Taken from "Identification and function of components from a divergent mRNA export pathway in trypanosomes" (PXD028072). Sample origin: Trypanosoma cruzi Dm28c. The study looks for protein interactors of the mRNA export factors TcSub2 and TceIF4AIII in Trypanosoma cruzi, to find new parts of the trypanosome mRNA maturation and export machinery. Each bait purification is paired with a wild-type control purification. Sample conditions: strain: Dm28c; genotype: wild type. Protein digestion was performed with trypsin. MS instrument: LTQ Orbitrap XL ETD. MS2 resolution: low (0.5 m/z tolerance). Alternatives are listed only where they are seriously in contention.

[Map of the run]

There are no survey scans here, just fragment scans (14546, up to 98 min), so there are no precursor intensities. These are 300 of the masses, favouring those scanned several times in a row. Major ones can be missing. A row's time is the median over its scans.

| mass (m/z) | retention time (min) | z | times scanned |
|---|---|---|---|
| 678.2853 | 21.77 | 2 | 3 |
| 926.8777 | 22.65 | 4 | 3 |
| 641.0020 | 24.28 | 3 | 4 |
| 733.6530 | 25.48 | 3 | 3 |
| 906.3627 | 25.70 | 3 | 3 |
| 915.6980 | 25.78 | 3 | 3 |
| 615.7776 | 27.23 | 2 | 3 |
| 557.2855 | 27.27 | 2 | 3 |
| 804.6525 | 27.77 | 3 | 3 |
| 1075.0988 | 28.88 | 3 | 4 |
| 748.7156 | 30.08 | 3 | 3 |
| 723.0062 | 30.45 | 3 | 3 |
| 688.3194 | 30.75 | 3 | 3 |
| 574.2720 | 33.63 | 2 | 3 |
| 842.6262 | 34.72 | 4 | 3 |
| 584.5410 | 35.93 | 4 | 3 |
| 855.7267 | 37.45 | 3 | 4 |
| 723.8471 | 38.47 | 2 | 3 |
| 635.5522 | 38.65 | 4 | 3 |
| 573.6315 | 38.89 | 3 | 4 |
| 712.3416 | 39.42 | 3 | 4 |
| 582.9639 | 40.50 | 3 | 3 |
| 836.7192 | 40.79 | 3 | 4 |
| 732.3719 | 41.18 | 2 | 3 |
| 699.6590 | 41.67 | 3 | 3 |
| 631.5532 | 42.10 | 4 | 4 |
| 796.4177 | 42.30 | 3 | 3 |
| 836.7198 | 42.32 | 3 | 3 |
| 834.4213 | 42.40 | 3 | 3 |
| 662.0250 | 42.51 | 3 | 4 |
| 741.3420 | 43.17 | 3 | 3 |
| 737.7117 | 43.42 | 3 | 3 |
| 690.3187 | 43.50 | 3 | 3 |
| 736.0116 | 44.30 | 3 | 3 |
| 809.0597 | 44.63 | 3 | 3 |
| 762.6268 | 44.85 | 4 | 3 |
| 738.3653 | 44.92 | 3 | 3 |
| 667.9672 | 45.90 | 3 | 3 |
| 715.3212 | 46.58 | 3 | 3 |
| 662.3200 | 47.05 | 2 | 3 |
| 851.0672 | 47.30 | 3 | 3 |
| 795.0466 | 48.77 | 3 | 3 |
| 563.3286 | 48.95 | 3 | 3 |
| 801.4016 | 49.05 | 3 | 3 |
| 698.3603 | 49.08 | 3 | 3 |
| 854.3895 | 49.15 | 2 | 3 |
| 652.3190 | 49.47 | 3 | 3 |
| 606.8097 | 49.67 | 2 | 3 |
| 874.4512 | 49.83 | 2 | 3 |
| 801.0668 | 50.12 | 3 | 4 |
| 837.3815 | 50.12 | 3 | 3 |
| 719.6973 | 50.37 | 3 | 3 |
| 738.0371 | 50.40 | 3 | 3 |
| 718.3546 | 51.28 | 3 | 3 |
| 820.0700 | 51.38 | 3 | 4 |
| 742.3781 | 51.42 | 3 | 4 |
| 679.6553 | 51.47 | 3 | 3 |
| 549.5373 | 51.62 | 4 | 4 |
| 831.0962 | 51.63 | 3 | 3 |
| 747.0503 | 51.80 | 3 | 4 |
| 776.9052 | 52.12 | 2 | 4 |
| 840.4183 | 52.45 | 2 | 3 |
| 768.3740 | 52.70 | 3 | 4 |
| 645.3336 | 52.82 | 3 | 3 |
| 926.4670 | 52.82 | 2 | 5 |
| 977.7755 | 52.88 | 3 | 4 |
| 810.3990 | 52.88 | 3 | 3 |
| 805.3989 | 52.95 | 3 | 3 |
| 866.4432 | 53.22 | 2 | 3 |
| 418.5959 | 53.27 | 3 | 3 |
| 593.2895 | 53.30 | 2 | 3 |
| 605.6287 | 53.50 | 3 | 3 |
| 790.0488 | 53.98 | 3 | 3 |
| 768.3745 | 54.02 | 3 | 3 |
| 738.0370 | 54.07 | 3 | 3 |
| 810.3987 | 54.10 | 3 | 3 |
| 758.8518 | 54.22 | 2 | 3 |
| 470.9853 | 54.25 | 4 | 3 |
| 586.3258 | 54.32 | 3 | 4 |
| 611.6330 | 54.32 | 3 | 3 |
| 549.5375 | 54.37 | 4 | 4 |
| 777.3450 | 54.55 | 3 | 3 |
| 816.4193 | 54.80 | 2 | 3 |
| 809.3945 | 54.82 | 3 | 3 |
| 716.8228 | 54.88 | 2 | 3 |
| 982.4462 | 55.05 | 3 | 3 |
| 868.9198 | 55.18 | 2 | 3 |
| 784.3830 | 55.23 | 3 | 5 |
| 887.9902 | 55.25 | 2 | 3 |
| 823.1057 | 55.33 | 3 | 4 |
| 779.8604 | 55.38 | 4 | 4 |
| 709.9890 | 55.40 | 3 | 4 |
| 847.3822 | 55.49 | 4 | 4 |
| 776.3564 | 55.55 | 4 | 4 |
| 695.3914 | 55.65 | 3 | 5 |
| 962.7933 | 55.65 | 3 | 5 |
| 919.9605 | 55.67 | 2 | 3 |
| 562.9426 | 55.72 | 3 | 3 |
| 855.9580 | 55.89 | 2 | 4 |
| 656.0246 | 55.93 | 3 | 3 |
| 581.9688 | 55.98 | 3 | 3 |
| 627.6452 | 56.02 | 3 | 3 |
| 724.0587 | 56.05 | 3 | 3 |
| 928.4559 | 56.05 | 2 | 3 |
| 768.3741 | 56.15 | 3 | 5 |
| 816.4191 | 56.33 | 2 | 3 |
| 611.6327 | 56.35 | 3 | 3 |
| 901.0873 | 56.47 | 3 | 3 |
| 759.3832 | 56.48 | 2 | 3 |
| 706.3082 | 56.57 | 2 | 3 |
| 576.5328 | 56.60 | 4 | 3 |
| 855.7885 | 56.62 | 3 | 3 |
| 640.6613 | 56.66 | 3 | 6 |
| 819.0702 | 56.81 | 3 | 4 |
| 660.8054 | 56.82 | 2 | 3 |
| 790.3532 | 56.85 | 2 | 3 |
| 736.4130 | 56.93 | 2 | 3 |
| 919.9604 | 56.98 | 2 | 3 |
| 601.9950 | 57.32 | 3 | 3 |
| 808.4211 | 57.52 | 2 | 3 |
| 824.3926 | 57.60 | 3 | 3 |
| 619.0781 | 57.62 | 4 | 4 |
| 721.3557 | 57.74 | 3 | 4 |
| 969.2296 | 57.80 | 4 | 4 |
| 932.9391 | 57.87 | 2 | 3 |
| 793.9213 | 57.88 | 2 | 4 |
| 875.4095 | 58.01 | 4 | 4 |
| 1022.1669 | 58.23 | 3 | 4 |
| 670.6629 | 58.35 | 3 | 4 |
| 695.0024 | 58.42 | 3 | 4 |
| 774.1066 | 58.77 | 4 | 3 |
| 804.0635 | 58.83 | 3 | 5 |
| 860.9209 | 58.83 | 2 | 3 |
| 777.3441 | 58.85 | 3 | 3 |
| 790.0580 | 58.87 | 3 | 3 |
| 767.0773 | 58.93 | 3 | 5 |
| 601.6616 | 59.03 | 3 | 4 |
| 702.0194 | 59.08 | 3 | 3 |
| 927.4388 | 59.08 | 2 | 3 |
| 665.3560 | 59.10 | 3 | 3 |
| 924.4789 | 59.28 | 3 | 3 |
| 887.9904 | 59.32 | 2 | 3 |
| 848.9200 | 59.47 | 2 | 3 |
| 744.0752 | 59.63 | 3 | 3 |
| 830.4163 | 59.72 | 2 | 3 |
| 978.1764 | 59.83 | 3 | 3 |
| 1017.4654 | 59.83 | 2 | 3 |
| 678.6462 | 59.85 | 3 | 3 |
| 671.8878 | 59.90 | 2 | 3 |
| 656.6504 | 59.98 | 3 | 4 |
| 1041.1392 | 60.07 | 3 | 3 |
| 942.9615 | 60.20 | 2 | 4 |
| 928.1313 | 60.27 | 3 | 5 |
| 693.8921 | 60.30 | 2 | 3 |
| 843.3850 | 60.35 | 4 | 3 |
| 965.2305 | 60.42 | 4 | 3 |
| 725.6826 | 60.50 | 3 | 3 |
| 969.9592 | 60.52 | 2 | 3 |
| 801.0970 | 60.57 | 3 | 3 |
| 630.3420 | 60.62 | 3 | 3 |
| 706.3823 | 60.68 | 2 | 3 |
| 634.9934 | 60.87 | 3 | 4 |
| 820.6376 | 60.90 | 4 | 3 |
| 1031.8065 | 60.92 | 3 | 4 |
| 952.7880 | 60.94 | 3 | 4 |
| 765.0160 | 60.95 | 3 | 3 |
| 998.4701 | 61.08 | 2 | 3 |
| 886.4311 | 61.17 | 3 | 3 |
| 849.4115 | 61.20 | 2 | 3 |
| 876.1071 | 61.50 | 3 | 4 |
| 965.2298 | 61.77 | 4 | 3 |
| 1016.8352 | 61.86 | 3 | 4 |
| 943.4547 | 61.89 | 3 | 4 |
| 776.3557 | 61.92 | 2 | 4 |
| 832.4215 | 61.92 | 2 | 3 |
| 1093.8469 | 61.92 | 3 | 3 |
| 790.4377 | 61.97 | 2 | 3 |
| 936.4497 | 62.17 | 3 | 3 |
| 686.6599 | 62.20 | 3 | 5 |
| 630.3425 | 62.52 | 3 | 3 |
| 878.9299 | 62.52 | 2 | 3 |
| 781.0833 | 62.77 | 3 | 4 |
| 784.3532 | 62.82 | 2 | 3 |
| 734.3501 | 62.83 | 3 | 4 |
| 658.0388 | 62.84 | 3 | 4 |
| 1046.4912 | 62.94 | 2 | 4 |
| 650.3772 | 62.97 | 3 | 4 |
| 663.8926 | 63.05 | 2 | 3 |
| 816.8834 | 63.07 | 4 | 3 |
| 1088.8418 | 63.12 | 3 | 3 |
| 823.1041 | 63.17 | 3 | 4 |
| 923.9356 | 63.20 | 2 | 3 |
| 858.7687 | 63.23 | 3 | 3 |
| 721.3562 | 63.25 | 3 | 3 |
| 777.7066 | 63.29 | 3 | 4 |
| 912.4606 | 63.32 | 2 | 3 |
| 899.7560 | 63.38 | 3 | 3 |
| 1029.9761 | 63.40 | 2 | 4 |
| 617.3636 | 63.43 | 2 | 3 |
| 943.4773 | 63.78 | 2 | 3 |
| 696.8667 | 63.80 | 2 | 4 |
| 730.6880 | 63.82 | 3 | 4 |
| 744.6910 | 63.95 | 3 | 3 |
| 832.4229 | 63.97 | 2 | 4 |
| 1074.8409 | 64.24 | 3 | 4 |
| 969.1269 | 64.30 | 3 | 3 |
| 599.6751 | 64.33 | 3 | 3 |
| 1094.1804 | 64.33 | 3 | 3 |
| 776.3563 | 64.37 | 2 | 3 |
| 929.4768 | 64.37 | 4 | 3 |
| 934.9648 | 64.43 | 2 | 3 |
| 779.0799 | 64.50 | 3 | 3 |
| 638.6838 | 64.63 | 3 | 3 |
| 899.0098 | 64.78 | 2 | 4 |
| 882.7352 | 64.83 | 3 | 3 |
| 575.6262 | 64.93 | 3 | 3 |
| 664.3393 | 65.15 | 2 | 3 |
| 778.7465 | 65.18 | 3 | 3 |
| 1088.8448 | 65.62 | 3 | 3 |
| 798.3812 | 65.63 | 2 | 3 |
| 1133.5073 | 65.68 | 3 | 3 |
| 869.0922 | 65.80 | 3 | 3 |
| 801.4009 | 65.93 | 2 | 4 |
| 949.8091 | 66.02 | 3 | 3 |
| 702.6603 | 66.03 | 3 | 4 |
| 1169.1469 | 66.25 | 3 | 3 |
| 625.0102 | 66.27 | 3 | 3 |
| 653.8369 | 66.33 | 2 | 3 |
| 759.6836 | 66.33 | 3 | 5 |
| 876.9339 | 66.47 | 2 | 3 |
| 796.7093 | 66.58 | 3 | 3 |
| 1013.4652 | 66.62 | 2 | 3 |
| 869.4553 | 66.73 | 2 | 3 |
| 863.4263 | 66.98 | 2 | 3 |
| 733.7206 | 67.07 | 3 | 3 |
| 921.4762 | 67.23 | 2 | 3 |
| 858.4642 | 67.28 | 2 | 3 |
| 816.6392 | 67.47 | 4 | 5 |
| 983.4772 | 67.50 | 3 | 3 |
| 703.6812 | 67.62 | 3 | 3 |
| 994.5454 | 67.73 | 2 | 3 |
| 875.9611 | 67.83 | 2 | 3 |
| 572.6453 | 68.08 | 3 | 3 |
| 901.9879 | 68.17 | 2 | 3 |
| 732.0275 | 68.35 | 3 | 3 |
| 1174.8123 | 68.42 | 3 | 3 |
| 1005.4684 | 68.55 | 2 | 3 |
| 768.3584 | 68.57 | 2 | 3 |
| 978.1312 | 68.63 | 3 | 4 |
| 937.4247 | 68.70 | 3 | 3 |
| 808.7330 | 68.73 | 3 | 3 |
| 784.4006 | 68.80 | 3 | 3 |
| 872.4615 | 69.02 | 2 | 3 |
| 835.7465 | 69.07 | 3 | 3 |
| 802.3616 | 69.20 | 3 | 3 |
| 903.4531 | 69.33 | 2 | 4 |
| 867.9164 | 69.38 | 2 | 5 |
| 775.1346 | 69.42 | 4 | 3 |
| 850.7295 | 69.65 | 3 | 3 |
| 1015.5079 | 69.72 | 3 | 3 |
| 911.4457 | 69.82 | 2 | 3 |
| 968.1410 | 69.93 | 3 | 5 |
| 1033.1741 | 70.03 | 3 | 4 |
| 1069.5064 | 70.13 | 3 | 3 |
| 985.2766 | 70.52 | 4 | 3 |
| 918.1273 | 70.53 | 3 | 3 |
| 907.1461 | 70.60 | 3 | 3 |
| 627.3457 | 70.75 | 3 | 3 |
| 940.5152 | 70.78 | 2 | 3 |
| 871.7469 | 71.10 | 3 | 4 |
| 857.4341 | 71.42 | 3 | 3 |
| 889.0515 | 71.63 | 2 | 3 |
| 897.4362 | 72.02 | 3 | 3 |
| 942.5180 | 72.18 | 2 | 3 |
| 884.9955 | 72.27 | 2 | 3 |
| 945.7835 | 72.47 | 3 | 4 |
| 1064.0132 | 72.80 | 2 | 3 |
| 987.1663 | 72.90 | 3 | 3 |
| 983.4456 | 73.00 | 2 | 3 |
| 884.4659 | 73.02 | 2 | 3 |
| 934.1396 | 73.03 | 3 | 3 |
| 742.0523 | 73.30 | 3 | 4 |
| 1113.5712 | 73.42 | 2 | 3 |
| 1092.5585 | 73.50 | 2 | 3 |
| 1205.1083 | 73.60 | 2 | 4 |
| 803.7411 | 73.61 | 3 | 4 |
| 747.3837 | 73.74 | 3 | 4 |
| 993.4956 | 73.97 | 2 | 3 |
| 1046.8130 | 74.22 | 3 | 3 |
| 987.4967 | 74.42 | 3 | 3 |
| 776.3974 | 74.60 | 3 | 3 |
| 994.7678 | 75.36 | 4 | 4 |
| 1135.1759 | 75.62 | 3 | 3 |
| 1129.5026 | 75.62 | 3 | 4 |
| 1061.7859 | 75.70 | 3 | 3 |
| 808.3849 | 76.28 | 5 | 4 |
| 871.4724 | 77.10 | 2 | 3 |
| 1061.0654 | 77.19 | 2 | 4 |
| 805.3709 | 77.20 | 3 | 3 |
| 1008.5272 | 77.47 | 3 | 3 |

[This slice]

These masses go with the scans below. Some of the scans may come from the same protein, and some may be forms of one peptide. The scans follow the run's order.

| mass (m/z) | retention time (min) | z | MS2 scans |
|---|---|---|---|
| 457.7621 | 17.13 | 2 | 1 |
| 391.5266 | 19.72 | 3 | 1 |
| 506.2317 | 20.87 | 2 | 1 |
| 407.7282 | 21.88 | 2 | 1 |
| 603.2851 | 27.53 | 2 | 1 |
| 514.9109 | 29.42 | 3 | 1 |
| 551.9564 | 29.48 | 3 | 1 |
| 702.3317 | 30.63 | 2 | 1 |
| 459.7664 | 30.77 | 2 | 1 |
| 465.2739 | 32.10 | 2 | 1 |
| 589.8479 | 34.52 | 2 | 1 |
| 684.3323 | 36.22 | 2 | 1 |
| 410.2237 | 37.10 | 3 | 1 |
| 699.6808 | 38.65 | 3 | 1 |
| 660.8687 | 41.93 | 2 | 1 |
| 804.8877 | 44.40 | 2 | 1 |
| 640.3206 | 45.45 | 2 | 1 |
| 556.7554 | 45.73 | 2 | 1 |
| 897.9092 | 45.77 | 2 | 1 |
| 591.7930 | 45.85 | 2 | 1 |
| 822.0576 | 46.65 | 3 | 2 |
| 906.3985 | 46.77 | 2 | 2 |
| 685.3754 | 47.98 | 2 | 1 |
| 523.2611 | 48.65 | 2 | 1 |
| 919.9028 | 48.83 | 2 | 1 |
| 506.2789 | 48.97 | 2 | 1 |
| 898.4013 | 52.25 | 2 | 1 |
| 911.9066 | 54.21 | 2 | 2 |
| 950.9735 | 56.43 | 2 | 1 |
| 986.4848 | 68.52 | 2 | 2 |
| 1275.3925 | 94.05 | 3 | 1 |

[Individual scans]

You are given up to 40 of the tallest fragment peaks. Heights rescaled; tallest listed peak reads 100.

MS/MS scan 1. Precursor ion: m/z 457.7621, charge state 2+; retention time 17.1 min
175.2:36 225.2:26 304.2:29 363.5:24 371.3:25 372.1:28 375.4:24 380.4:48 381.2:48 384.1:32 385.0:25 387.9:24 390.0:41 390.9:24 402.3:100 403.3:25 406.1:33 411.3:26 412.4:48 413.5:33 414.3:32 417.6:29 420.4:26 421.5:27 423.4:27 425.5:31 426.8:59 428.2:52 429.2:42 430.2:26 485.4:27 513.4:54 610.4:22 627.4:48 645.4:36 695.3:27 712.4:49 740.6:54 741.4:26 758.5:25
Explained peaks:
m/z 175.2: y1
m/z 402.3: y4
m/z 403.3: y4 iso1
m/z 485.4: a4
m/z 513.4: b4
m/z 627.4: b6
m/z 645.4: y6
m/z 740.6: b7
m/z 758.5: y7
ID: RLNEGGLR
Match confidence: 0.95
Protein: Chromatin target of PRMT1 protein C-terminal domain-containing protein (C3747_113g95, A0A2V2WIQ6)

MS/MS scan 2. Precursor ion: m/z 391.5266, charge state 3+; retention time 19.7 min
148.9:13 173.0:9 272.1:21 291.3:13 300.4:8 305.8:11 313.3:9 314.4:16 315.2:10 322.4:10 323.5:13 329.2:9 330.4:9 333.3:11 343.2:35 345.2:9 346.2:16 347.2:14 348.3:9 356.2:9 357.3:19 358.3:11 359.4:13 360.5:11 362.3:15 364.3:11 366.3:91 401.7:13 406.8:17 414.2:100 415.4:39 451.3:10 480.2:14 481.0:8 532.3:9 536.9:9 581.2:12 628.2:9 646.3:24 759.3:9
Explained peaks:
m/z 272.1: y2
m/z 323.5: b6^2
m/z 343.2: y3
m/z 406.8: b8-18^2
m/z 414.2: y4
m/z 415.4: y4 iso1
m/z 451.3: b9^2
m/z 646.3: b6
m/z 759.3: b7
ID: SGRDDDIAAPR
Match confidence: 0.90
Protein: Chromatin target of PRMT1 protein C-terminal domain-containing protein (C3747_113g95, A0A2V2WIQ6)

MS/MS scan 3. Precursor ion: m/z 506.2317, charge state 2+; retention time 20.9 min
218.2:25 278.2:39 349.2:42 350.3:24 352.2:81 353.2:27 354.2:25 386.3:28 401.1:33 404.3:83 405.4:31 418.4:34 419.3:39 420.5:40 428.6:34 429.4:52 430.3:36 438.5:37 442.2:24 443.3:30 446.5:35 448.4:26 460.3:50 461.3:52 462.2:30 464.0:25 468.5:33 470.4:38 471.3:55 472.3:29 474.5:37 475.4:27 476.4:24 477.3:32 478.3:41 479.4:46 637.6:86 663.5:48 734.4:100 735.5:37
Explained peaks:
m/z 218.2: y2
m/z 278.2: b2
m/z 349.2: b3
m/z 386.3: y4-18
m/z 404.3: y4
m/z 405.4: y4 iso1
m/z 663.5: y6
m/z 734.4: y7
m/z 735.5: y7 iso1
ID: YNAC[+57.0215]VGEAK
Match confidence: 0.95
Protein: Mevalonate kinase (TCDM_05528, V5BIH8)

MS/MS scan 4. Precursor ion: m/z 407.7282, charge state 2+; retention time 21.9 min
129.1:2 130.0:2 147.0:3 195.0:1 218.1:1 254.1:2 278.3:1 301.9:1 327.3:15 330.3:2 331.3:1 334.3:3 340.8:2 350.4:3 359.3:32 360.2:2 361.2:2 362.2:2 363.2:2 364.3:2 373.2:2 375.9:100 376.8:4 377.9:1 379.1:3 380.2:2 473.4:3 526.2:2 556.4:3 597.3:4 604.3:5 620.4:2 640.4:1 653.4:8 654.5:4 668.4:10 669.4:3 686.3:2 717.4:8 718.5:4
Explained peaks:
m/z 129.1: y1-18
m/z 218.1: y2
m/z 359.3: y7^2
m/z 473.4: y5
m/z 526.2: b5
m/z 597.3: b6
m/z 620.4: y6
m/z 668.4: b7
m/z 669.4: b7 iso1
m/z 717.4: y7
m/z 718.5: y7 iso1
ID: PPM[+15.9949]LAAAK
Match confidence: 0.99
Protein: Putative Mitochondrial outer membrane protein porin (C4B63_34g297, A0A2V2VBP0)

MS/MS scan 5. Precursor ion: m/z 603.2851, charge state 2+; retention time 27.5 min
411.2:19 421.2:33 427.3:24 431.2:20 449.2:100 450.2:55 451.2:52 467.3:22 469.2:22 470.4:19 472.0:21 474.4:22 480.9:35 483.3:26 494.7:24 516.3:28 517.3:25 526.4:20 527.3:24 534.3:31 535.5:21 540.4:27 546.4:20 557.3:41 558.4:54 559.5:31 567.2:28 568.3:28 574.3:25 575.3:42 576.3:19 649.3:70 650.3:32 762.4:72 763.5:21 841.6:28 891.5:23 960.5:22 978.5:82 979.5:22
Explained peaks:
m/z 427.3: b4-17
m/z 534.3: y4
m/z 540.4: b5-17
m/z 557.3: b5
m/z 649.3: y5
m/z 650.3: y5 iso1
m/z 762.4: y6
m/z 763.5: y6 iso1
m/z 891.5: y7
m/z 960.5: y8-18
m/z 978.5: y8
m/z 979.5: y8 iso1
ID: LNSELDTEER
Match confidence: 0.99
Protein: 14-3-3 protein (TCDM_07580, V5B9L7)

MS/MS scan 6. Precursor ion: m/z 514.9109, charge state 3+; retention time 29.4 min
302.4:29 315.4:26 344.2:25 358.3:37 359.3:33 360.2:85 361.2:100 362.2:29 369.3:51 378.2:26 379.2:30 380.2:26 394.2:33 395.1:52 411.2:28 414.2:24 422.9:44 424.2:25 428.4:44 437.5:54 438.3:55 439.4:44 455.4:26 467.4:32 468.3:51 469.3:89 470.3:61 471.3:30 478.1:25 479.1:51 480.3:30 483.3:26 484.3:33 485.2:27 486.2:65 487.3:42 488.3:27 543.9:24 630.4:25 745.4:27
Explained peaks:
m/z 411.2: a4
m/z 414.2: b10^3
m/z 467.4: y3
m/z 478.1: y11^3
m/z 543.9: y8-18^2
ID: [-17.0265]-QAQKELEEHYER
Match confidence: 0.90
Protein: 2-oxoisovalerate dehydrogenase subunit alpha (TCDM_04186, V5DIA0)

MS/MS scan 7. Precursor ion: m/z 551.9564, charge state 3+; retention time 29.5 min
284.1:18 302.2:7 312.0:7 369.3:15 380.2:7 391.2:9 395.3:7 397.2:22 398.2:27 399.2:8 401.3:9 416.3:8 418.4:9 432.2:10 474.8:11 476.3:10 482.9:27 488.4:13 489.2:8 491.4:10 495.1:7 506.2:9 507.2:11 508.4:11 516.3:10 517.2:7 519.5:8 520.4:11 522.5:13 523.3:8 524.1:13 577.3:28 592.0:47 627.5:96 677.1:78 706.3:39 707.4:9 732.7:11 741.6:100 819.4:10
Explained peaks:
m/z 284.1: b3-18
m/z 302.2: b3
m/z 391.2: y7^2
m/z 401.3: b4
m/z 491.4: y9^2
m/z 516.3: b11^2
m/z 522.5: y4 or y15-18^3
m/z 592.0: y11^2
m/z 627.5: y12^2
m/z 677.1: y13^2
m/z 741.6: y14^2
ID: ATEVANSSLASTHPIR
Match confidence: 0.99
Protein: 14-3-3 protein (TCDM_07580, V5B9L7)

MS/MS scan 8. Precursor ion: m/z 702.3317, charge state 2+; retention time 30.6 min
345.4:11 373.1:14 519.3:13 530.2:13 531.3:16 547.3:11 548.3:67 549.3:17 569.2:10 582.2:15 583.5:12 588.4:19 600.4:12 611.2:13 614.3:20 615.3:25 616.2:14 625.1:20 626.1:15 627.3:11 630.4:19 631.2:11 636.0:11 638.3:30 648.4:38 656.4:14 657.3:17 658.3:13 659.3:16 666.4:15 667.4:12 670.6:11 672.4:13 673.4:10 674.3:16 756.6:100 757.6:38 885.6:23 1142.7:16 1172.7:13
Explained peaks:
m/z 345.4: y3
m/z 519.3: b4
m/z 531.3: y5
m/z 588.4: y6
m/z 630.4: b5-18
m/z 648.4: b5
m/z 659.3: y7
m/z 756.6: y8
m/z 757.6: y8 iso1
m/z 885.6: y9
m/z 1142.7: y11
m/z 1172.7: b11
ID: TC[+57.0215]EQEPAGSVIGR
Match confidence: 0.99
Protein: Glucokinase (TCDM_06590, V5BBU8)

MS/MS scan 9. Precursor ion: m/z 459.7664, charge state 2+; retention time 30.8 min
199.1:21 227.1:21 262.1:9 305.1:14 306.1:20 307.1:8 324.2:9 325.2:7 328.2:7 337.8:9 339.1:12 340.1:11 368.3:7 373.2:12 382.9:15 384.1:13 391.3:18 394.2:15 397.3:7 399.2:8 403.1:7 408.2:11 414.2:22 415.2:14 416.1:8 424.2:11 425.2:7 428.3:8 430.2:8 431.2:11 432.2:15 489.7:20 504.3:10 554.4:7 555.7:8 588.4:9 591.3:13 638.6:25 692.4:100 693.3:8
Explained peaks:
m/z 199.1: a2
m/z 227.1: b2
m/z 262.1: y2
m/z 328.2: b3
m/z 373.2: y3-18
m/z 391.3: y3
m/z 397.3: b4-18
m/z 504.3: y4
m/z 591.3: y5
m/z 692.4: y6
m/z 693.3: y6 iso1
ID: IITSIESR
Match confidence: 0.99
Protein: 14-3-3 protein (TCDM_07580, V5B9L7)

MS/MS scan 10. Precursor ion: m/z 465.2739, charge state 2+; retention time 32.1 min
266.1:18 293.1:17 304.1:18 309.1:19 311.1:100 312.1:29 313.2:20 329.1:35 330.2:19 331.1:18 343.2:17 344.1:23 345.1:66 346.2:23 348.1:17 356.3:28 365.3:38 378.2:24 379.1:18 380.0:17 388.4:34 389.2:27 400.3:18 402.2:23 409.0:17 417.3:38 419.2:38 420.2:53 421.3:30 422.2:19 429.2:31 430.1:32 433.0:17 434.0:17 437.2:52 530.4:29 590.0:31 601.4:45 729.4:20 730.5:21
Explained peaks:
m/z 304.1: y2
m/z 311.1: b3-18
m/z 329.1: b3
m/z 365.3: y6^2
m/z 409.0: y7^2
m/z 417.3: y3
m/z 530.4: y4
m/z 601.4: y5
m/z 729.4: y6
ID: LSQALIER
Match confidence: 0.99
Protein: Aminoglycoside phosphotransferase domain-containing protein (TCDM_08893, V5BFW1)

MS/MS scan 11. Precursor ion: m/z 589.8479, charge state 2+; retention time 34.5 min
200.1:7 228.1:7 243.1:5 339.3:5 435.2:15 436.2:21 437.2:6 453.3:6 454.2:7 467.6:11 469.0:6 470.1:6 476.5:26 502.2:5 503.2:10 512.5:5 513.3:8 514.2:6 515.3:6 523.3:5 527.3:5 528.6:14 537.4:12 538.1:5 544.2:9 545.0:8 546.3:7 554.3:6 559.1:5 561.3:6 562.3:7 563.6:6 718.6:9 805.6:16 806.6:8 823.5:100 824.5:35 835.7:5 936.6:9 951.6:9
Explained peaks:
m/z 200.1: a2
m/z 228.1: b2
m/z 243.1: y2
m/z 339.3: b3-17
m/z 435.2: b4-18
m/z 436.2: b4-17
m/z 437.2: b4-17 iso1
m/z 453.3: b4
m/z 476.5: y9^2
m/z 537.4: b10^2
m/z 805.6: y8-18
m/z 806.6: y8-18 iso1
m/z 823.5: y8
m/z 824.5: y8 iso1
m/z 835.7: b8
m/z 936.6: b9
m/z 951.6: y9
ID: NLKPGVLLTHS
Match confidence: 0.99
Protein: Putative Mitochondrial outer membrane protein porin (C4B63_34g297, A0A2V2VBP0)

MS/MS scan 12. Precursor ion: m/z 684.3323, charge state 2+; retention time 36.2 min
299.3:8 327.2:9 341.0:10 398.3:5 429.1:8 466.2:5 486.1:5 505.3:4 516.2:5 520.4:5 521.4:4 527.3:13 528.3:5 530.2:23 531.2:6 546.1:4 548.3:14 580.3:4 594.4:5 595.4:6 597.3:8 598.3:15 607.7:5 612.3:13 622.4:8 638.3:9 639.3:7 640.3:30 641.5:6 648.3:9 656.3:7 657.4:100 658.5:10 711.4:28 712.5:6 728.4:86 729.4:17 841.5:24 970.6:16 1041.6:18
Explained peaks:
m/z 299.3: a2
m/z 327.2: b2
m/z 398.3: b3
m/z 527.3: b4
m/z 528.3: b4 iso1
m/z 612.3: a5
m/z 622.4: b5-18
m/z 640.3: b5
m/z 641.5: b5 iso1
m/z 657.4: y6
m/z 658.5: y6 iso1
m/z 711.4: b6
m/z 712.5: b6 iso1
m/z 728.4: y7
m/z 729.4: y7 iso1
m/z 841.5: y8
m/z 970.6: y9
m/z 1041.6: y10
ID: YYAEIAPEAGQR
Match confidence: 0.90
Protein: 14-3-3 protein (TCDM_07580, V5B9L7)

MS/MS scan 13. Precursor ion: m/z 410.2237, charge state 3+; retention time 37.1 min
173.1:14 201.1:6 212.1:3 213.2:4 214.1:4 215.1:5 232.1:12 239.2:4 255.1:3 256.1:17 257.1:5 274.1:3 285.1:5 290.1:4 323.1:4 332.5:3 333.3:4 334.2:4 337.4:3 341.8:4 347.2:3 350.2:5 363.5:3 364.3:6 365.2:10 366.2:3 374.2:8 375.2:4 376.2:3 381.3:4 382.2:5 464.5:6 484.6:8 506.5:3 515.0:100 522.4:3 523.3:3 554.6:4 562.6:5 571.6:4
Explained peaks:
m/z 173.1: a2
m/z 201.1: b2
m/z 515.0: y8^2
m/z 523.3: y4
ID: SLTLYKDFNK
Match confidence: 0.95
Protein: Putative Mitochondrial outer membrane protein porin (C4B63_34g297, A0A2V2VBP0)

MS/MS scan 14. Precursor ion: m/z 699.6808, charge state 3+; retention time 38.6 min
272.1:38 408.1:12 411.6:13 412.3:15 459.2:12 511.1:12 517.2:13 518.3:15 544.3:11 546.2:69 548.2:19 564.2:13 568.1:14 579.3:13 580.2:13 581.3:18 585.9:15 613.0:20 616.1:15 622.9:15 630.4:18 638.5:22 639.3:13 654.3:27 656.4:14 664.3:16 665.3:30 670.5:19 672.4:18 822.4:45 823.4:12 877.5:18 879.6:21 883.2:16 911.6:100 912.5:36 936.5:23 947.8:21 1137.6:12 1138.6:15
Explained peaks:
m/z 411.6: y8^2
m/z 412.3: b4-18
m/z 518.3: y10^2
m/z 581.3: b10^2
m/z 638.5: b11^2
m/z 656.4: b6-18
m/z 822.4: y8
m/z 823.4: y8 iso1
m/z 883.2: y16^2
m/z 911.6: y17^2
m/z 936.5: y9
m/z 947.8: b17^2
ID: FKGPEDKLFVNPM[+15.9949]ATSDGK
Match confidence: 0.90
Protein: Putative Mitochondrial outer membrane protein porin (C4B63_34g297, A0A2V2VBP0)

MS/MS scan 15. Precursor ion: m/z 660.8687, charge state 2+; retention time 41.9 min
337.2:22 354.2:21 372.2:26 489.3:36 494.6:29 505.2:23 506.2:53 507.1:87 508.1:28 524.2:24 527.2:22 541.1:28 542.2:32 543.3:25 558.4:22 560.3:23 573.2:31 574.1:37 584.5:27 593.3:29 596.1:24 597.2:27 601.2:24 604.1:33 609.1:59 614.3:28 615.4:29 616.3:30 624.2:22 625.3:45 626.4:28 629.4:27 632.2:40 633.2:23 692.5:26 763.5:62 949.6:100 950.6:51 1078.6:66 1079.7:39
Explained peaks:
m/z 354.2: b3-18
m/z 372.2: b3
m/z 558.4: b4
m/z 593.3: y5
m/z 604.1: y10^2
m/z 629.4: b5
m/z 692.5: y6
m/z 763.5: y7
m/z 949.6: y8
m/z 950.6: y8 iso1
m/z 1078.6: y9
m/z 1079.7: y9 iso1
ID: NKEWAVVYIAK
Match confidence: 0.99
Protein: Putative Mitochondrial outer membrane protein porin (C4B63_34g297, A0A2V2VBP0)

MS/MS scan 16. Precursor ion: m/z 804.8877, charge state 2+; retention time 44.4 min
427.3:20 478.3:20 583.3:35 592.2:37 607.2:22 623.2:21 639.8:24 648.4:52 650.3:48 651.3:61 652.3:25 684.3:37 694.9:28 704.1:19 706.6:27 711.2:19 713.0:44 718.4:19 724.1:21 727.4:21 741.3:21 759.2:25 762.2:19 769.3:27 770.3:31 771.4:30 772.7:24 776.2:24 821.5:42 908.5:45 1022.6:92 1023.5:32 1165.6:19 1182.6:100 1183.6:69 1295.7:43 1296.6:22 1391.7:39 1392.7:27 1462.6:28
Explained peaks:
m/z 427.3: b4
m/z 478.3: y4
m/z 592.2: y5 or y10^2
m/z 648.4: y11^2
m/z 684.3: b6-17
m/z 706.6: y6
m/z 713.0: y12^2
m/z 769.3: y13^2
m/z 821.5: y7
m/z 908.5: y8
m/z 1022.6: y9
m/z 1023.5: y9 iso1
m/z 1165.6: y10-17
m/z 1182.6: y10
m/z 1183.6: y10 iso1
m/z 1295.7: y11
m/z 1296.6: y11 iso1
m/z 1391.7: b12
m/z 1392.7: b12 iso1
m/z 1462.6: b13
ID: AIEIC[+57.0215]NSDNNFIAK
Match confidence: 0.99
Protein: Carboxypeptidase (TCDM_09013, V5B6G6)

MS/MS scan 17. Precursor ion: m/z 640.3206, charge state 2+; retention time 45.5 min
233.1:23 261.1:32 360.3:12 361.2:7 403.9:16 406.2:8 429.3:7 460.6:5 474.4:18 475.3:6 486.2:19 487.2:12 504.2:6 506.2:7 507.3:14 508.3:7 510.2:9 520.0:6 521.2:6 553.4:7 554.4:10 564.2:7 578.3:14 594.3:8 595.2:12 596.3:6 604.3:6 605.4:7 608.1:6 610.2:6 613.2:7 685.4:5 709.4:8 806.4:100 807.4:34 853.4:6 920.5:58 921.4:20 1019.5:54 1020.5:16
Explained peaks:
m/z 233.1: a2
m/z 261.1: b2
m/z 360.3: b3
m/z 403.9: y8^2
m/z 406.2: y4
m/z 474.4: b4
m/z 475.3: b4 iso1
m/z 507.3: y5
m/z 510.2: y10^2
m/z 553.4: b5-18
m/z 554.4: b5-17
m/z 578.3: y6
m/z 685.4: b6-17
m/z 709.4: y7
m/z 806.4: y8
m/z 807.4: y8 iso1
m/z 920.5: y9
m/z 921.4: y9 iso1
m/z 1019.5: y10
m/z 1020.5: y10 iso1
ID: LFVNPMATSDGK
Match confidence: 0.99
Protein: Putative Mitochondrial outer membrane protein porin (C4B63_34g297, A0A2V2VBP0)

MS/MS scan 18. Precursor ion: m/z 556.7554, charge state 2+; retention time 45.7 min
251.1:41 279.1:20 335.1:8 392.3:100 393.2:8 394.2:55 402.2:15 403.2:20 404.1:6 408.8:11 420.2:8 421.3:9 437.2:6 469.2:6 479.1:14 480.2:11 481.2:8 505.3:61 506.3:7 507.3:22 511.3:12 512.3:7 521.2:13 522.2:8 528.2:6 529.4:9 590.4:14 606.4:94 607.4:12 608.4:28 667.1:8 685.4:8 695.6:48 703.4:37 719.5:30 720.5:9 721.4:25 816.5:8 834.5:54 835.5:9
Explained peaks:
m/z 251.1: a2
m/z 279.1: b2
m/z 335.1: y2
m/z 392.3: y3
m/z 393.2: y3 iso1
m/z 394.2: b3
m/z 408.8: y7-18^2
m/z 505.3: y4
m/z 506.3: y4 iso1
m/z 507.3: b4
m/z 590.4: b5-18
m/z 606.4: y5
m/z 607.4: y5 iso1
m/z 608.4: b5
m/z 703.4: b6-18
m/z 719.5: y6
m/z 720.5: y6 iso1
m/z 721.4: b6
m/z 816.5: y7-18
m/z 834.5: y7
m/z 835.5: y7 iso1
ID: DYDLTLGC[+57.0215]R
Match confidence: 0.99
Protein: Putative Mitochondrial outer membrane protein porin (C4B63_34g297, A0A2V2VBP0)

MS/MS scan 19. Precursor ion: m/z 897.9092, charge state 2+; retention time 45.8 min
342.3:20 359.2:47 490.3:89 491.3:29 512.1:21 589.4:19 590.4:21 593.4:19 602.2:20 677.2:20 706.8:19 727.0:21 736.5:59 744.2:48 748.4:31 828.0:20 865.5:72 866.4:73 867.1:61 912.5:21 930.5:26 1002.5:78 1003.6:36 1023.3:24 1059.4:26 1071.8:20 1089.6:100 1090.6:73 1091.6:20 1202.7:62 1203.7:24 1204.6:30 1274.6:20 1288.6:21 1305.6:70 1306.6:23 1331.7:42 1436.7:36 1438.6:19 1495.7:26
Explained peaks:
m/z 342.3: y3-17
m/z 359.2: y3
m/z 490.3: y4
m/z 491.3: y4 iso1
m/z 589.4: y5
m/z 593.4: b5
m/z 602.2: y10^2
m/z 736.5: y6
m/z 865.5: y7
m/z 912.5: b8-18
m/z 930.5: b8
m/z 1002.5: y8
m/z 1003.6: y8 iso1
m/z 1059.4: b9
m/z 1089.6: y9
m/z 1090.6: y9 iso1
m/z 1202.7: y10
m/z 1203.7: y10 iso1
m/z 1288.6: b11-17
m/z 1305.6: b11
m/z 1306.6: b11 iso1
m/z 1331.7: y11
m/z 1436.7: b12
ID: NGEYELSHEFVMPSR
Match confidence: 0.99
Protein: Putative Mitochondrial outer membrane protein porin (C4B63_34g297, A0A2V2VBP0)

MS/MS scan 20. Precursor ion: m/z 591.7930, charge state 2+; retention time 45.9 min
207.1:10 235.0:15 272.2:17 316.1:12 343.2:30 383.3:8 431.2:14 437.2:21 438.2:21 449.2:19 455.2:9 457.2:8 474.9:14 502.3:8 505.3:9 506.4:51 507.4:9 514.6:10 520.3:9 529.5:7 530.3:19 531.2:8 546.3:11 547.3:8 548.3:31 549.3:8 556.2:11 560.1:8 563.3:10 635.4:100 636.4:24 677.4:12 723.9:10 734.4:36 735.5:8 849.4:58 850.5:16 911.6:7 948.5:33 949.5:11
Explained peaks:
m/z 207.1: a2
m/z 235.0: b2
m/z 272.2: y2
m/z 316.1: b3-18
m/z 343.2: y3
m/z 431.2: b4-18
m/z 449.2: b4
m/z 474.9: y8^2
m/z 506.4: y4
m/z 507.4: y4 iso1
m/z 520.3: a5
m/z 530.3: b5-18
m/z 531.2: b5-18 iso1
m/z 548.3: b5
m/z 549.3: b5 iso1
m/z 635.4: y5
m/z 636.4: y5 iso1
m/z 677.4: b6
m/z 734.4: y6
m/z 735.5: y6 iso1
m/z 849.4: y7
m/z 850.5: y7 iso1
m/z 911.6: b8
m/z 948.5: y8
m/z 949.5: y8 iso1
ID: FSVDVEYAPR
Match confidence: 0.99
Protein: Putative Mitochondrial outer membrane protein porin (C4B63_34g297, A0A2V2VBP0)

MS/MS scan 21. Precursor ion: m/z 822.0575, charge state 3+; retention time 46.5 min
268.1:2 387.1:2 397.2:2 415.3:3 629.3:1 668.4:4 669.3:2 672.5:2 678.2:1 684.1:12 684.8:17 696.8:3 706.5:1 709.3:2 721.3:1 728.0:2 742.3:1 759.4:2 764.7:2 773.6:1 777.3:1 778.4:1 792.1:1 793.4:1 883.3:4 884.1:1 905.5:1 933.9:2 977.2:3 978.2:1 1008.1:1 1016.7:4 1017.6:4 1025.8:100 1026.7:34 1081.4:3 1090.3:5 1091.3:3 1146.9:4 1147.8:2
Explained peaks:
m/z 415.3: b4
m/z 684.1: y18^3
m/z 696.8: y12^2
m/z 883.3: y15^2
m/z 933.9: y16^2
m/z 977.2: y17^2
m/z 1016.7: y18-18^2
m/z 1025.8: y18^2
m/z 1090.3: y19^2
m/z 1146.9: y20^2
ID: ATLEPSTC[+57.0215]NVNLTASYLC[+57.0215]QGHK
Match confidence: 0.90
Protein: Putative Mitochondrial outer membrane protein porin (C4B63_34g297, A0A2V2VBP0)

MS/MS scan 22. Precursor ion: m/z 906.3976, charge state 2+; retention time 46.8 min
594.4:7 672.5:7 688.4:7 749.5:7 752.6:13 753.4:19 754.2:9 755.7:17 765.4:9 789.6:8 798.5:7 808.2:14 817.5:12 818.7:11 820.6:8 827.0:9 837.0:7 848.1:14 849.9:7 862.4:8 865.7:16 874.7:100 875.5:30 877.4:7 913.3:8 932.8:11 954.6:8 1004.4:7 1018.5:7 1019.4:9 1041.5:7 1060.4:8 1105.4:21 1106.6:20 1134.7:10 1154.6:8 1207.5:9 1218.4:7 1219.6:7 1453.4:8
Explained peaks:
m/z 594.4: b5
m/z 752.6: y6
m/z 755.7: y12^2
m/z 820.6: y13^2
m/z 913.3: b8-18
m/z 1018.5: y8
m/z 1060.4: b9
m/z 1105.4: y9
m/z 1207.5: b10
m/z 1453.4: b12
ID: N[+0.9840]GEYELSHEFVM[+15.9949]PSR
Match confidence: 0.95
Protein: Putative Mitochondrial outer membrane protein porin (C4B63_34g297, A0A2V2VBP0)

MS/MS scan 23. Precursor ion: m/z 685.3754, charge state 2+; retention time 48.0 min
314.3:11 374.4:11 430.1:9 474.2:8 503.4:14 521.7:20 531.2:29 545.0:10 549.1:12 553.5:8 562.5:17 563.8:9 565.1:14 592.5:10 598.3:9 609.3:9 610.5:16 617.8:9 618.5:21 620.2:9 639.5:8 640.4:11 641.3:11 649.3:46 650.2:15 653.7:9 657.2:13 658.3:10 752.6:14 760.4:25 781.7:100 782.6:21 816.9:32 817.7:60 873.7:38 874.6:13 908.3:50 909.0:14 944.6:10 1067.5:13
Explained peaks:
m/z 374.4: y3
m/z 503.4: y4
m/z 592.5: b7-18
m/z 610.5: b7
m/z 618.5: y5
m/z 657.2: y13^2
m/z 752.6: b9
m/z 760.4: y7
m/z 873.7: y8
m/z 874.6: y8 iso1
m/z 944.6: y9
ID: GGLVVALAADEAQR
Match confidence: 0.99
Protein: Mevalonate kinase (TCDM_05528, V5BIH8)

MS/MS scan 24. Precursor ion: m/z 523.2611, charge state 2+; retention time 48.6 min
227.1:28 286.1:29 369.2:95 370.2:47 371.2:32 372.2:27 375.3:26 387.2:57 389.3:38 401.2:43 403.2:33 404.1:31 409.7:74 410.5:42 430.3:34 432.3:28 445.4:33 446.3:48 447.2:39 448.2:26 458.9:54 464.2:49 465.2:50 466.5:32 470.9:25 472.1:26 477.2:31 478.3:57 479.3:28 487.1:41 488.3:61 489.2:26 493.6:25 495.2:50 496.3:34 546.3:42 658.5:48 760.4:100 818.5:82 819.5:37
Explained peaks:
m/z 286.1: b3
m/z 401.2: b4
m/z 430.3: y7^2
m/z 458.9: y8^2
m/z 546.3: y4
m/z 760.4: y6
ID: [+42.0106]-SGVDVEELR
Match confidence: 0.90
Protein: Protein kinase (TCDM_00504, V5C1S0)

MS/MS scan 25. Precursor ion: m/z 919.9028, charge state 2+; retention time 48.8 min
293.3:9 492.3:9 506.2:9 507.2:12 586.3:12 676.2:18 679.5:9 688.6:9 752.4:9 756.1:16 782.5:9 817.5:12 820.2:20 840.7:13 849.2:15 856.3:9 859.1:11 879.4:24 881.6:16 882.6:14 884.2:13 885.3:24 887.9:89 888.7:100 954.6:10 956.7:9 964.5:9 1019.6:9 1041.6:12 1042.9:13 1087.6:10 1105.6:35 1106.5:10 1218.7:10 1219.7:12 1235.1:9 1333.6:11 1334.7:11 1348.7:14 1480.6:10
Against scan 22, this peptide measures about 27.01 Da heavier. Shared peaks include that scan's y6, y9 and y12^2. Moved by the same mass: scan 22's b9 to 1087.6, b12 to 1480.6.
Explained peaks:
m/z 492.3: b4
m/z 506.2: y4
m/z 752.4: y6
m/z 756.1: y12^2
m/z 849.2: y14^2
m/z 881.6: y7
m/z 1087.6: b9
m/z 1105.6: y9
m/z 1106.5: y9 iso1
m/z 1218.7: y10
m/z 1333.6: b11
m/z 1334.7: b11 iso1
m/z 1480.6: b12
ID: [+27.9949]-NGEYELSHEFVM[+15.9949]PSR
Match confidence: 0.85
Protein: Putative Mitochondrial outer membrane protein porin (C4B63_34g297, A0A2V2VBP0)

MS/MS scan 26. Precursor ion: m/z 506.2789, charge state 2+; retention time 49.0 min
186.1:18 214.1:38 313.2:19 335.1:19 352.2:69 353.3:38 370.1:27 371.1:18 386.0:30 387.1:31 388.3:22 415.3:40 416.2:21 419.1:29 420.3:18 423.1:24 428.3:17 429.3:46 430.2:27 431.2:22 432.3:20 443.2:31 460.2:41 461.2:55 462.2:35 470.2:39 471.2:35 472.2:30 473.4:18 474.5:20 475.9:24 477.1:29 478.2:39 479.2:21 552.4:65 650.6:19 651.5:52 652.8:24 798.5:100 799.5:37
Explained peaks:
m/z 186.1: a2
m/z 214.1: b2
m/z 423.1: y3
m/z 460.2: b4
m/z 552.4: y4
m/z 651.5: y5
m/z 798.5: y6
m/z 799.5: y6 iso1
ID: VNFVEYIK
Match confidence: 0.75
Protein: Proteasome subunit beta (TCDM_14288, V5C017), if the peptide is right

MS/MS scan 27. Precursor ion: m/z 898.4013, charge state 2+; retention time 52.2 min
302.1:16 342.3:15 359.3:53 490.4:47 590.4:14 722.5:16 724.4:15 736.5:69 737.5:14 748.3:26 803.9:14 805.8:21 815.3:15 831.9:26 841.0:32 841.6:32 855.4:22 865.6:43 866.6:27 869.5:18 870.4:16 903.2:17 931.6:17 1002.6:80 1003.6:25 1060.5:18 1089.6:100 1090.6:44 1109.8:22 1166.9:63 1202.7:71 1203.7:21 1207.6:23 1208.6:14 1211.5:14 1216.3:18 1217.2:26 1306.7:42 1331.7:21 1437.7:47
Compared with scan 19, this peptide measures about 0.98 Da heavier. Shared peaks include scan 19's y3, y4, y6, y7, y8, y9, y10 and y11.
Explained peaks:
m/z 302.1: b3
m/z 342.3: y3-17
m/z 359.3: y3
m/z 490.4: y4
m/z 736.5: y6
m/z 737.5: y6 iso1
m/z 748.3: y12^2
m/z 841.0: y14^2
m/z 865.6: y7
m/z 866.6: y7 iso1
m/z 931.6: b8
m/z 1002.6: y8
m/z 1003.6: y8 iso1
m/z 1060.5: b9
m/z 1089.6: y9
m/z 1090.6: y9 iso1
m/z 1202.7: y10
m/z 1203.7: y10 iso1
m/z 1207.6: b10
m/z 1208.6: b10 iso1
m/z 1306.7: b11
m/z 1331.7: y11
m/z 1437.7: b12
ID: N[+0.9840]GEYELSHEFVMPSR
Match confidence: 0.98
Protein: Putative Mitochondrial outer membrane protein porin (C4B63_34g297, A0A2V2VBP0)

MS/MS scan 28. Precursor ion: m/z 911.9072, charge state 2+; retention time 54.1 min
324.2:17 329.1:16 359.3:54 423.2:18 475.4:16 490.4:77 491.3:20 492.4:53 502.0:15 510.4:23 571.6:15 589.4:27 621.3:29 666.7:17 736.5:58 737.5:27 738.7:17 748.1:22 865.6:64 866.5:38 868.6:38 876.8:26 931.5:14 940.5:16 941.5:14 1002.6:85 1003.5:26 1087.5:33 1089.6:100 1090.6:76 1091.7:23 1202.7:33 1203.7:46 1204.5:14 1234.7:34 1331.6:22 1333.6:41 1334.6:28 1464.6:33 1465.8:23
Relative to scan 25, this peptide measures about 15.99 Da lighter. Recurring here: scan 25's b4, b9 and b11. Moved by the same mass: that scan's b12 to 1464.6, y4 to 490.4, y6 to 736.5, y7 to 865.6, y9 to 1089.6.
Explained peaks:
m/z 329.1: b3
m/z 359.3: y3
m/z 490.4: y4
m/z 491.3: y4 iso1
m/z 492.4: b4
m/z 502.0: y8^2
m/z 589.4: y5
m/z 621.3: b5
m/z 666.7: y11^2
m/z 736.5: y6
m/z 737.5: y6 iso1
m/z 748.1: y12^2
m/z 865.6: y7
m/z 866.5: y7 iso1
m/z 940.5: b8-18
m/z 1002.6: y8
m/z 1003.5: y8 iso1
m/z 1087.5: b9
m/z 1089.6: y9
m/z 1090.6: y9 iso1
m/z 1202.7: y10
m/z 1234.7: b10
m/z 1331.6: y11
m/z 1333.6: b11
m/z 1334.6: b11 iso1
m/z 1464.6: b12
m/z 1465.8: b12 iso1
ID: [+27.9949]-NGEYELSHEFVMPSR
Match confidence: 0.85
Protein: Putative Mitochondrial outer membrane protein porin (C4B63_34g297, A0A2V2VBP0)

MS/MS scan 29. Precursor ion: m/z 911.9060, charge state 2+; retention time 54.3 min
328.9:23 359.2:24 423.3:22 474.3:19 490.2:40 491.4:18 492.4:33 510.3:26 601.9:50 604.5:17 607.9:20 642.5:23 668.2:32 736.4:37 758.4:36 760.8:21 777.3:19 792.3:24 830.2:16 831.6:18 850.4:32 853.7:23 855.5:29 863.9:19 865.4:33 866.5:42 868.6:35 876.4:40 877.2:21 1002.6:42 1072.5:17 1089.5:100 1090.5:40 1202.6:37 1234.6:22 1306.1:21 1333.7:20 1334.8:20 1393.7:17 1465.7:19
The same precursor as scan 28 and at about the same time. Recurring here: that scan's b11, y3, y4, y6, y7, y8, y9 and y10.
Explained peaks:
m/z 328.9: b3
m/z 359.2: y3
m/z 474.3: b4-18
m/z 490.2: y4
m/z 492.4: b4
m/z 601.9: y10^2
m/z 736.4: y6
m/z 865.4: y7
m/z 1002.6: y8
m/z 1072.5: y9-17
m/z 1089.5: y9
m/z 1090.5: y9 iso1
m/z 1202.6: y10
m/z 1234.6: b10
m/z 1333.7: b11
m/z 1334.8: b11 iso1
ID: [+27.9949]-NGEYELSHEFVMPSR
Match confidence: 0.65
Protein: Putative Mitochondrial outer membrane protein porin (C4B63_34g297, A0A2V2VBP0), if the peptide is right

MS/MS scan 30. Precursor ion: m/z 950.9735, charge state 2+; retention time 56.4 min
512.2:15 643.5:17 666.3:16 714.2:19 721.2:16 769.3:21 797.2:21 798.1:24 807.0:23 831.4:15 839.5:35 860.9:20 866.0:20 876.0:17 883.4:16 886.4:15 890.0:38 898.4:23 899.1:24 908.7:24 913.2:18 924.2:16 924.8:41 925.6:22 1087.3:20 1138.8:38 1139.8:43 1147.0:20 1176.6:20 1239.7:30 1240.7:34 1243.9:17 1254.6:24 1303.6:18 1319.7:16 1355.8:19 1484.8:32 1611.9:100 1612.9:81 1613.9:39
Explained peaks:
m/z 839.5: b7
m/z 1138.8: b9
m/z 1176.6: y10
m/z 1239.7: b10
m/z 1611.9: b13
m/z 1612.9: b13 iso1
ID: LLRDNLNLWTDEQPSS
Match confidence: 0.90
Protein: 14-3-3 protein (TCDM_07580, V5B9L7)

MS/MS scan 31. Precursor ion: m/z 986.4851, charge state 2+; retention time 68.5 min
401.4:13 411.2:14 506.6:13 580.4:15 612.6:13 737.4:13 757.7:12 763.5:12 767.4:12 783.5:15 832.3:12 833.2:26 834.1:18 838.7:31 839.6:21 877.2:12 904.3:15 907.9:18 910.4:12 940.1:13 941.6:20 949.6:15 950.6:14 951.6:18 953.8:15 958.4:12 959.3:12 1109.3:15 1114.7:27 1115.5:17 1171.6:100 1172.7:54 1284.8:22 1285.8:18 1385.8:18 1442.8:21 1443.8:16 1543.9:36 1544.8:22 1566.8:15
Explained peaks:
m/z 411.2: b4-18
m/z 737.4: y6
m/z 763.5: y14-18^2
m/z 783.5: b8-18
m/z 838.7: y7
m/z 839.6: y7 iso1
m/z 1114.7: y9
m/z 1115.5: y9 iso1
m/z 1171.6: y10
m/z 1172.7: y10 iso1
m/z 1284.8: y11
m/z 1285.8: y11 iso1
m/z 1385.8: y12
m/z 1442.8: y13
m/z 1443.8: y13 iso1
m/z 1543.9: y14
m/z 1544.8: y14 iso1
ID: GQGWTGTLGFETAC[+57.0215]VLFK
Match confidence: 0.99
Protein: Putative Mitochondrial outer membrane protein porin (C4B63_34g297, A0A2V2VBP0)

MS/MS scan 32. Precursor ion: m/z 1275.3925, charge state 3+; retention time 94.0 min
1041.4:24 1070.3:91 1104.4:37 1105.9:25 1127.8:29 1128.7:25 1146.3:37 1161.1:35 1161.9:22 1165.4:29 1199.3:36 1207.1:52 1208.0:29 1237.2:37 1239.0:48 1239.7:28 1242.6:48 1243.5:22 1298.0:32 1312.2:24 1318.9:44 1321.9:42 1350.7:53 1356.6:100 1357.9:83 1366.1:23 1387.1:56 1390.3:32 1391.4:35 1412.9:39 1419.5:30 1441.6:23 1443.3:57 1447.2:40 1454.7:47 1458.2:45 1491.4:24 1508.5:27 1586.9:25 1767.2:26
Explained peaks:
m/z 1312.2: b25^2
m/z 1356.6: y26^2
ID: M[+15.9949]ARHLIYPILSLVAAATLVTTAVEALYVVPQ[+0.9840]GRLR as its M+1 isotope
Match confidence: 0.35
Protein: Carboxypeptidase (TCDM_09013, V5B6G6), if the peptide is right

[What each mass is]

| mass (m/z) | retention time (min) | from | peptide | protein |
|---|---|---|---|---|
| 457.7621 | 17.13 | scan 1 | RLNEGGLR | Chromatin target of PRMT1 protein C-terminal domain-containing protein (A0A2V2WIQ6) |
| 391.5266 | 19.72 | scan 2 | SGRDDDIAAPR | Chromatin target of PRMT1 protein C-terminal domain-containing protein (A0A2V2WIQ6) |
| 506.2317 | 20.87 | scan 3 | YNAC[+57.0215]VGEAK | Mevalonate kinase (V5BIH8) |
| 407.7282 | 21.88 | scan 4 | PPM[+15.9949]LAAAK | Putative Mitochondrial outer membrane protein porin (A0A2V2VBP0) |
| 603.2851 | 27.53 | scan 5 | LNSELDTEER | 14-3-3 protein (V5B9L7) |
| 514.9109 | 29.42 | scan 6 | [-17.0265]-QAQKELEEHYER | 2-oxoisovalerate dehydrogenase subunit alpha (V5DIA0) |
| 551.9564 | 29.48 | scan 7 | ATEVANSSLASTHPIR | 14-3-3 protein (V5B9L7) |
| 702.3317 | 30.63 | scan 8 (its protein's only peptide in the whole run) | TC[+57.0215]EQEPAGSVIGR | Glucokinase (V5BBU8) (rests on one peptide) |
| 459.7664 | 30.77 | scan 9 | IITSIESR | 14-3-3 protein (V5B9L7) |
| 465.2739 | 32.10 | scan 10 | LSQALIER | Aminoglycoside phosphotransferase domain-containing protein (V5BFW1) |
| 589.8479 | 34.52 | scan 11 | NLKPGVLLTHS | Putative Mitochondrial outer membrane protein porin (A0A2V2VBP0) |
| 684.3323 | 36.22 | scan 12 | YYAEIAPEAGQR | 14-3-3 protein (V5B9L7) |
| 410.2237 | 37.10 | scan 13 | SLTLYKDFNK | Putative Mitochondrial outer membrane protein porin (A0A2V2VBP0) |
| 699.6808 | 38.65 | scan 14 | FKGPEDKLFVNPM[+15.9949]ATSDGK | Putative Mitochondrial outer membrane protein porin (A0A2V2VBP0) |
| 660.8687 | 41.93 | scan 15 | NKEWAVVYIAK | Putative Mitochondrial outer membrane protein porin (A0A2V2VBP0) |
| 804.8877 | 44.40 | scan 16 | AIEIC[+57.0215]NSDNNFIAK | Carboxypeptidase (V5B6G6) |
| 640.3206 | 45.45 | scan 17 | LFVNPMATSDGK | Putative Mitochondrial outer membrane protein porin (A0A2V2VBP0) |
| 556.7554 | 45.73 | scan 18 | DYDLTLGC[+57.0215]R | Putative Mitochondrial outer membrane protein porin (A0A2V2VBP0) |
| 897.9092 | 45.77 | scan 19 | NGEYELSHEFVMPSR | Putative Mitochondrial outer membrane protein porin (A0A2V2VBP0) |
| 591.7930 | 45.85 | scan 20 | FSVDVEYAPR | Putative Mitochondrial outer membrane protein porin (A0A2V2VBP0) |
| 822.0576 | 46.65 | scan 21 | ATLEPSTC[+57.0215]NVNLTASYLC[+57.0215]QGHK | Putative Mitochondrial outer membrane protein porin (A0A2V2VBP0) |
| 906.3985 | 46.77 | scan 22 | N[+0.9840]GEYELSHEFVM[+15.9949]PSR | Putative Mitochondrial outer membrane protein porin (A0A2V2VBP0) |
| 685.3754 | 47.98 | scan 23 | GGLVVALAADEAQR | Mevalonate kinase (V5BIH8) |
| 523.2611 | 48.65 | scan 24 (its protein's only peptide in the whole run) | [+42.0106]-SGVDVEELR | Protein kinase (V5C1S0) (rests on one peptide) |
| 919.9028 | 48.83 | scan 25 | [+27.9949]-NGEYELSHEFVM[+15.9949]PSR | Putative Mitochondrial outer membrane protein porin (A0A2V2VBP0) |
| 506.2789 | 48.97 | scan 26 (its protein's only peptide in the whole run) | VNFVEYIK (uncertain) | Proteasome subunit beta (V5C017), if the peptide is right (rests on one peptide) |
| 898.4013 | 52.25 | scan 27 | N[+0.9840]GEYELSHEFVMPSR | Putative Mitochondrial outer membrane protein porin (A0A2V2VBP0) |
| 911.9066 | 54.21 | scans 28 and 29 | [+27.9949]-NGEYELSHEFVMPSR | Putative Mitochondrial outer membrane protein porin (A0A2V2VBP0) |
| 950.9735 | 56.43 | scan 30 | LLRDNLNLWTDEQPSS | 14-3-3 protein (V5B9L7) |
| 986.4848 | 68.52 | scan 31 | GQGWTGTLGFETAC[+57.0215]VLFK | Putative Mitochondrial outer membrane protein porin (A0A2V2VBP0) |
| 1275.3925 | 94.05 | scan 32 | M[+15.9949]ARHLIYPILSLVAAATLVTTAVEALYVVPQ[+0.9840]GRLR as its M+1 isotope (only a guess) | Carboxypeptidase (V5B6G6), if the peptide is right |

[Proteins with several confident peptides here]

- Scans 1 and 2: 2 peptides of Chromatin target of PRMT1 protein C-terminal domain-containing protein (C3747_113g95, A0A2V2WIQ6). These scans cover residues 34-44 and 113-120 of its 210 residues.
- Scans 3 and 23: 2 peptides of Mevalonate kinase (TCDM_05528, V5BIH8). These scans cover residues 98-106 and 161-174 of its 203 residues.
- Scans 4, 11, 13, 14, 15, 17, 18, 19, 20, 21, 22, 25, 27, 28 and 31: 11 peptides of Putative Mitochondrial outer membrane protein porin (C4B63_34g297, A0A2V2VBP0). These scans cover residues 2-19, 41-69, 76-97, 105-119, 158-166, 210-227, 238-248 and 262-272 of its 272 residues. Scan 29 may belong here too.
- Scans 5, 7, 9, 12 and 30: 5 peptides of 14-3-3 protein (TCDM_07580, V5B9L7). These scans cover residues 60-69, 89-96, 158-169, 179-194 and 247-262 of its 262 residues.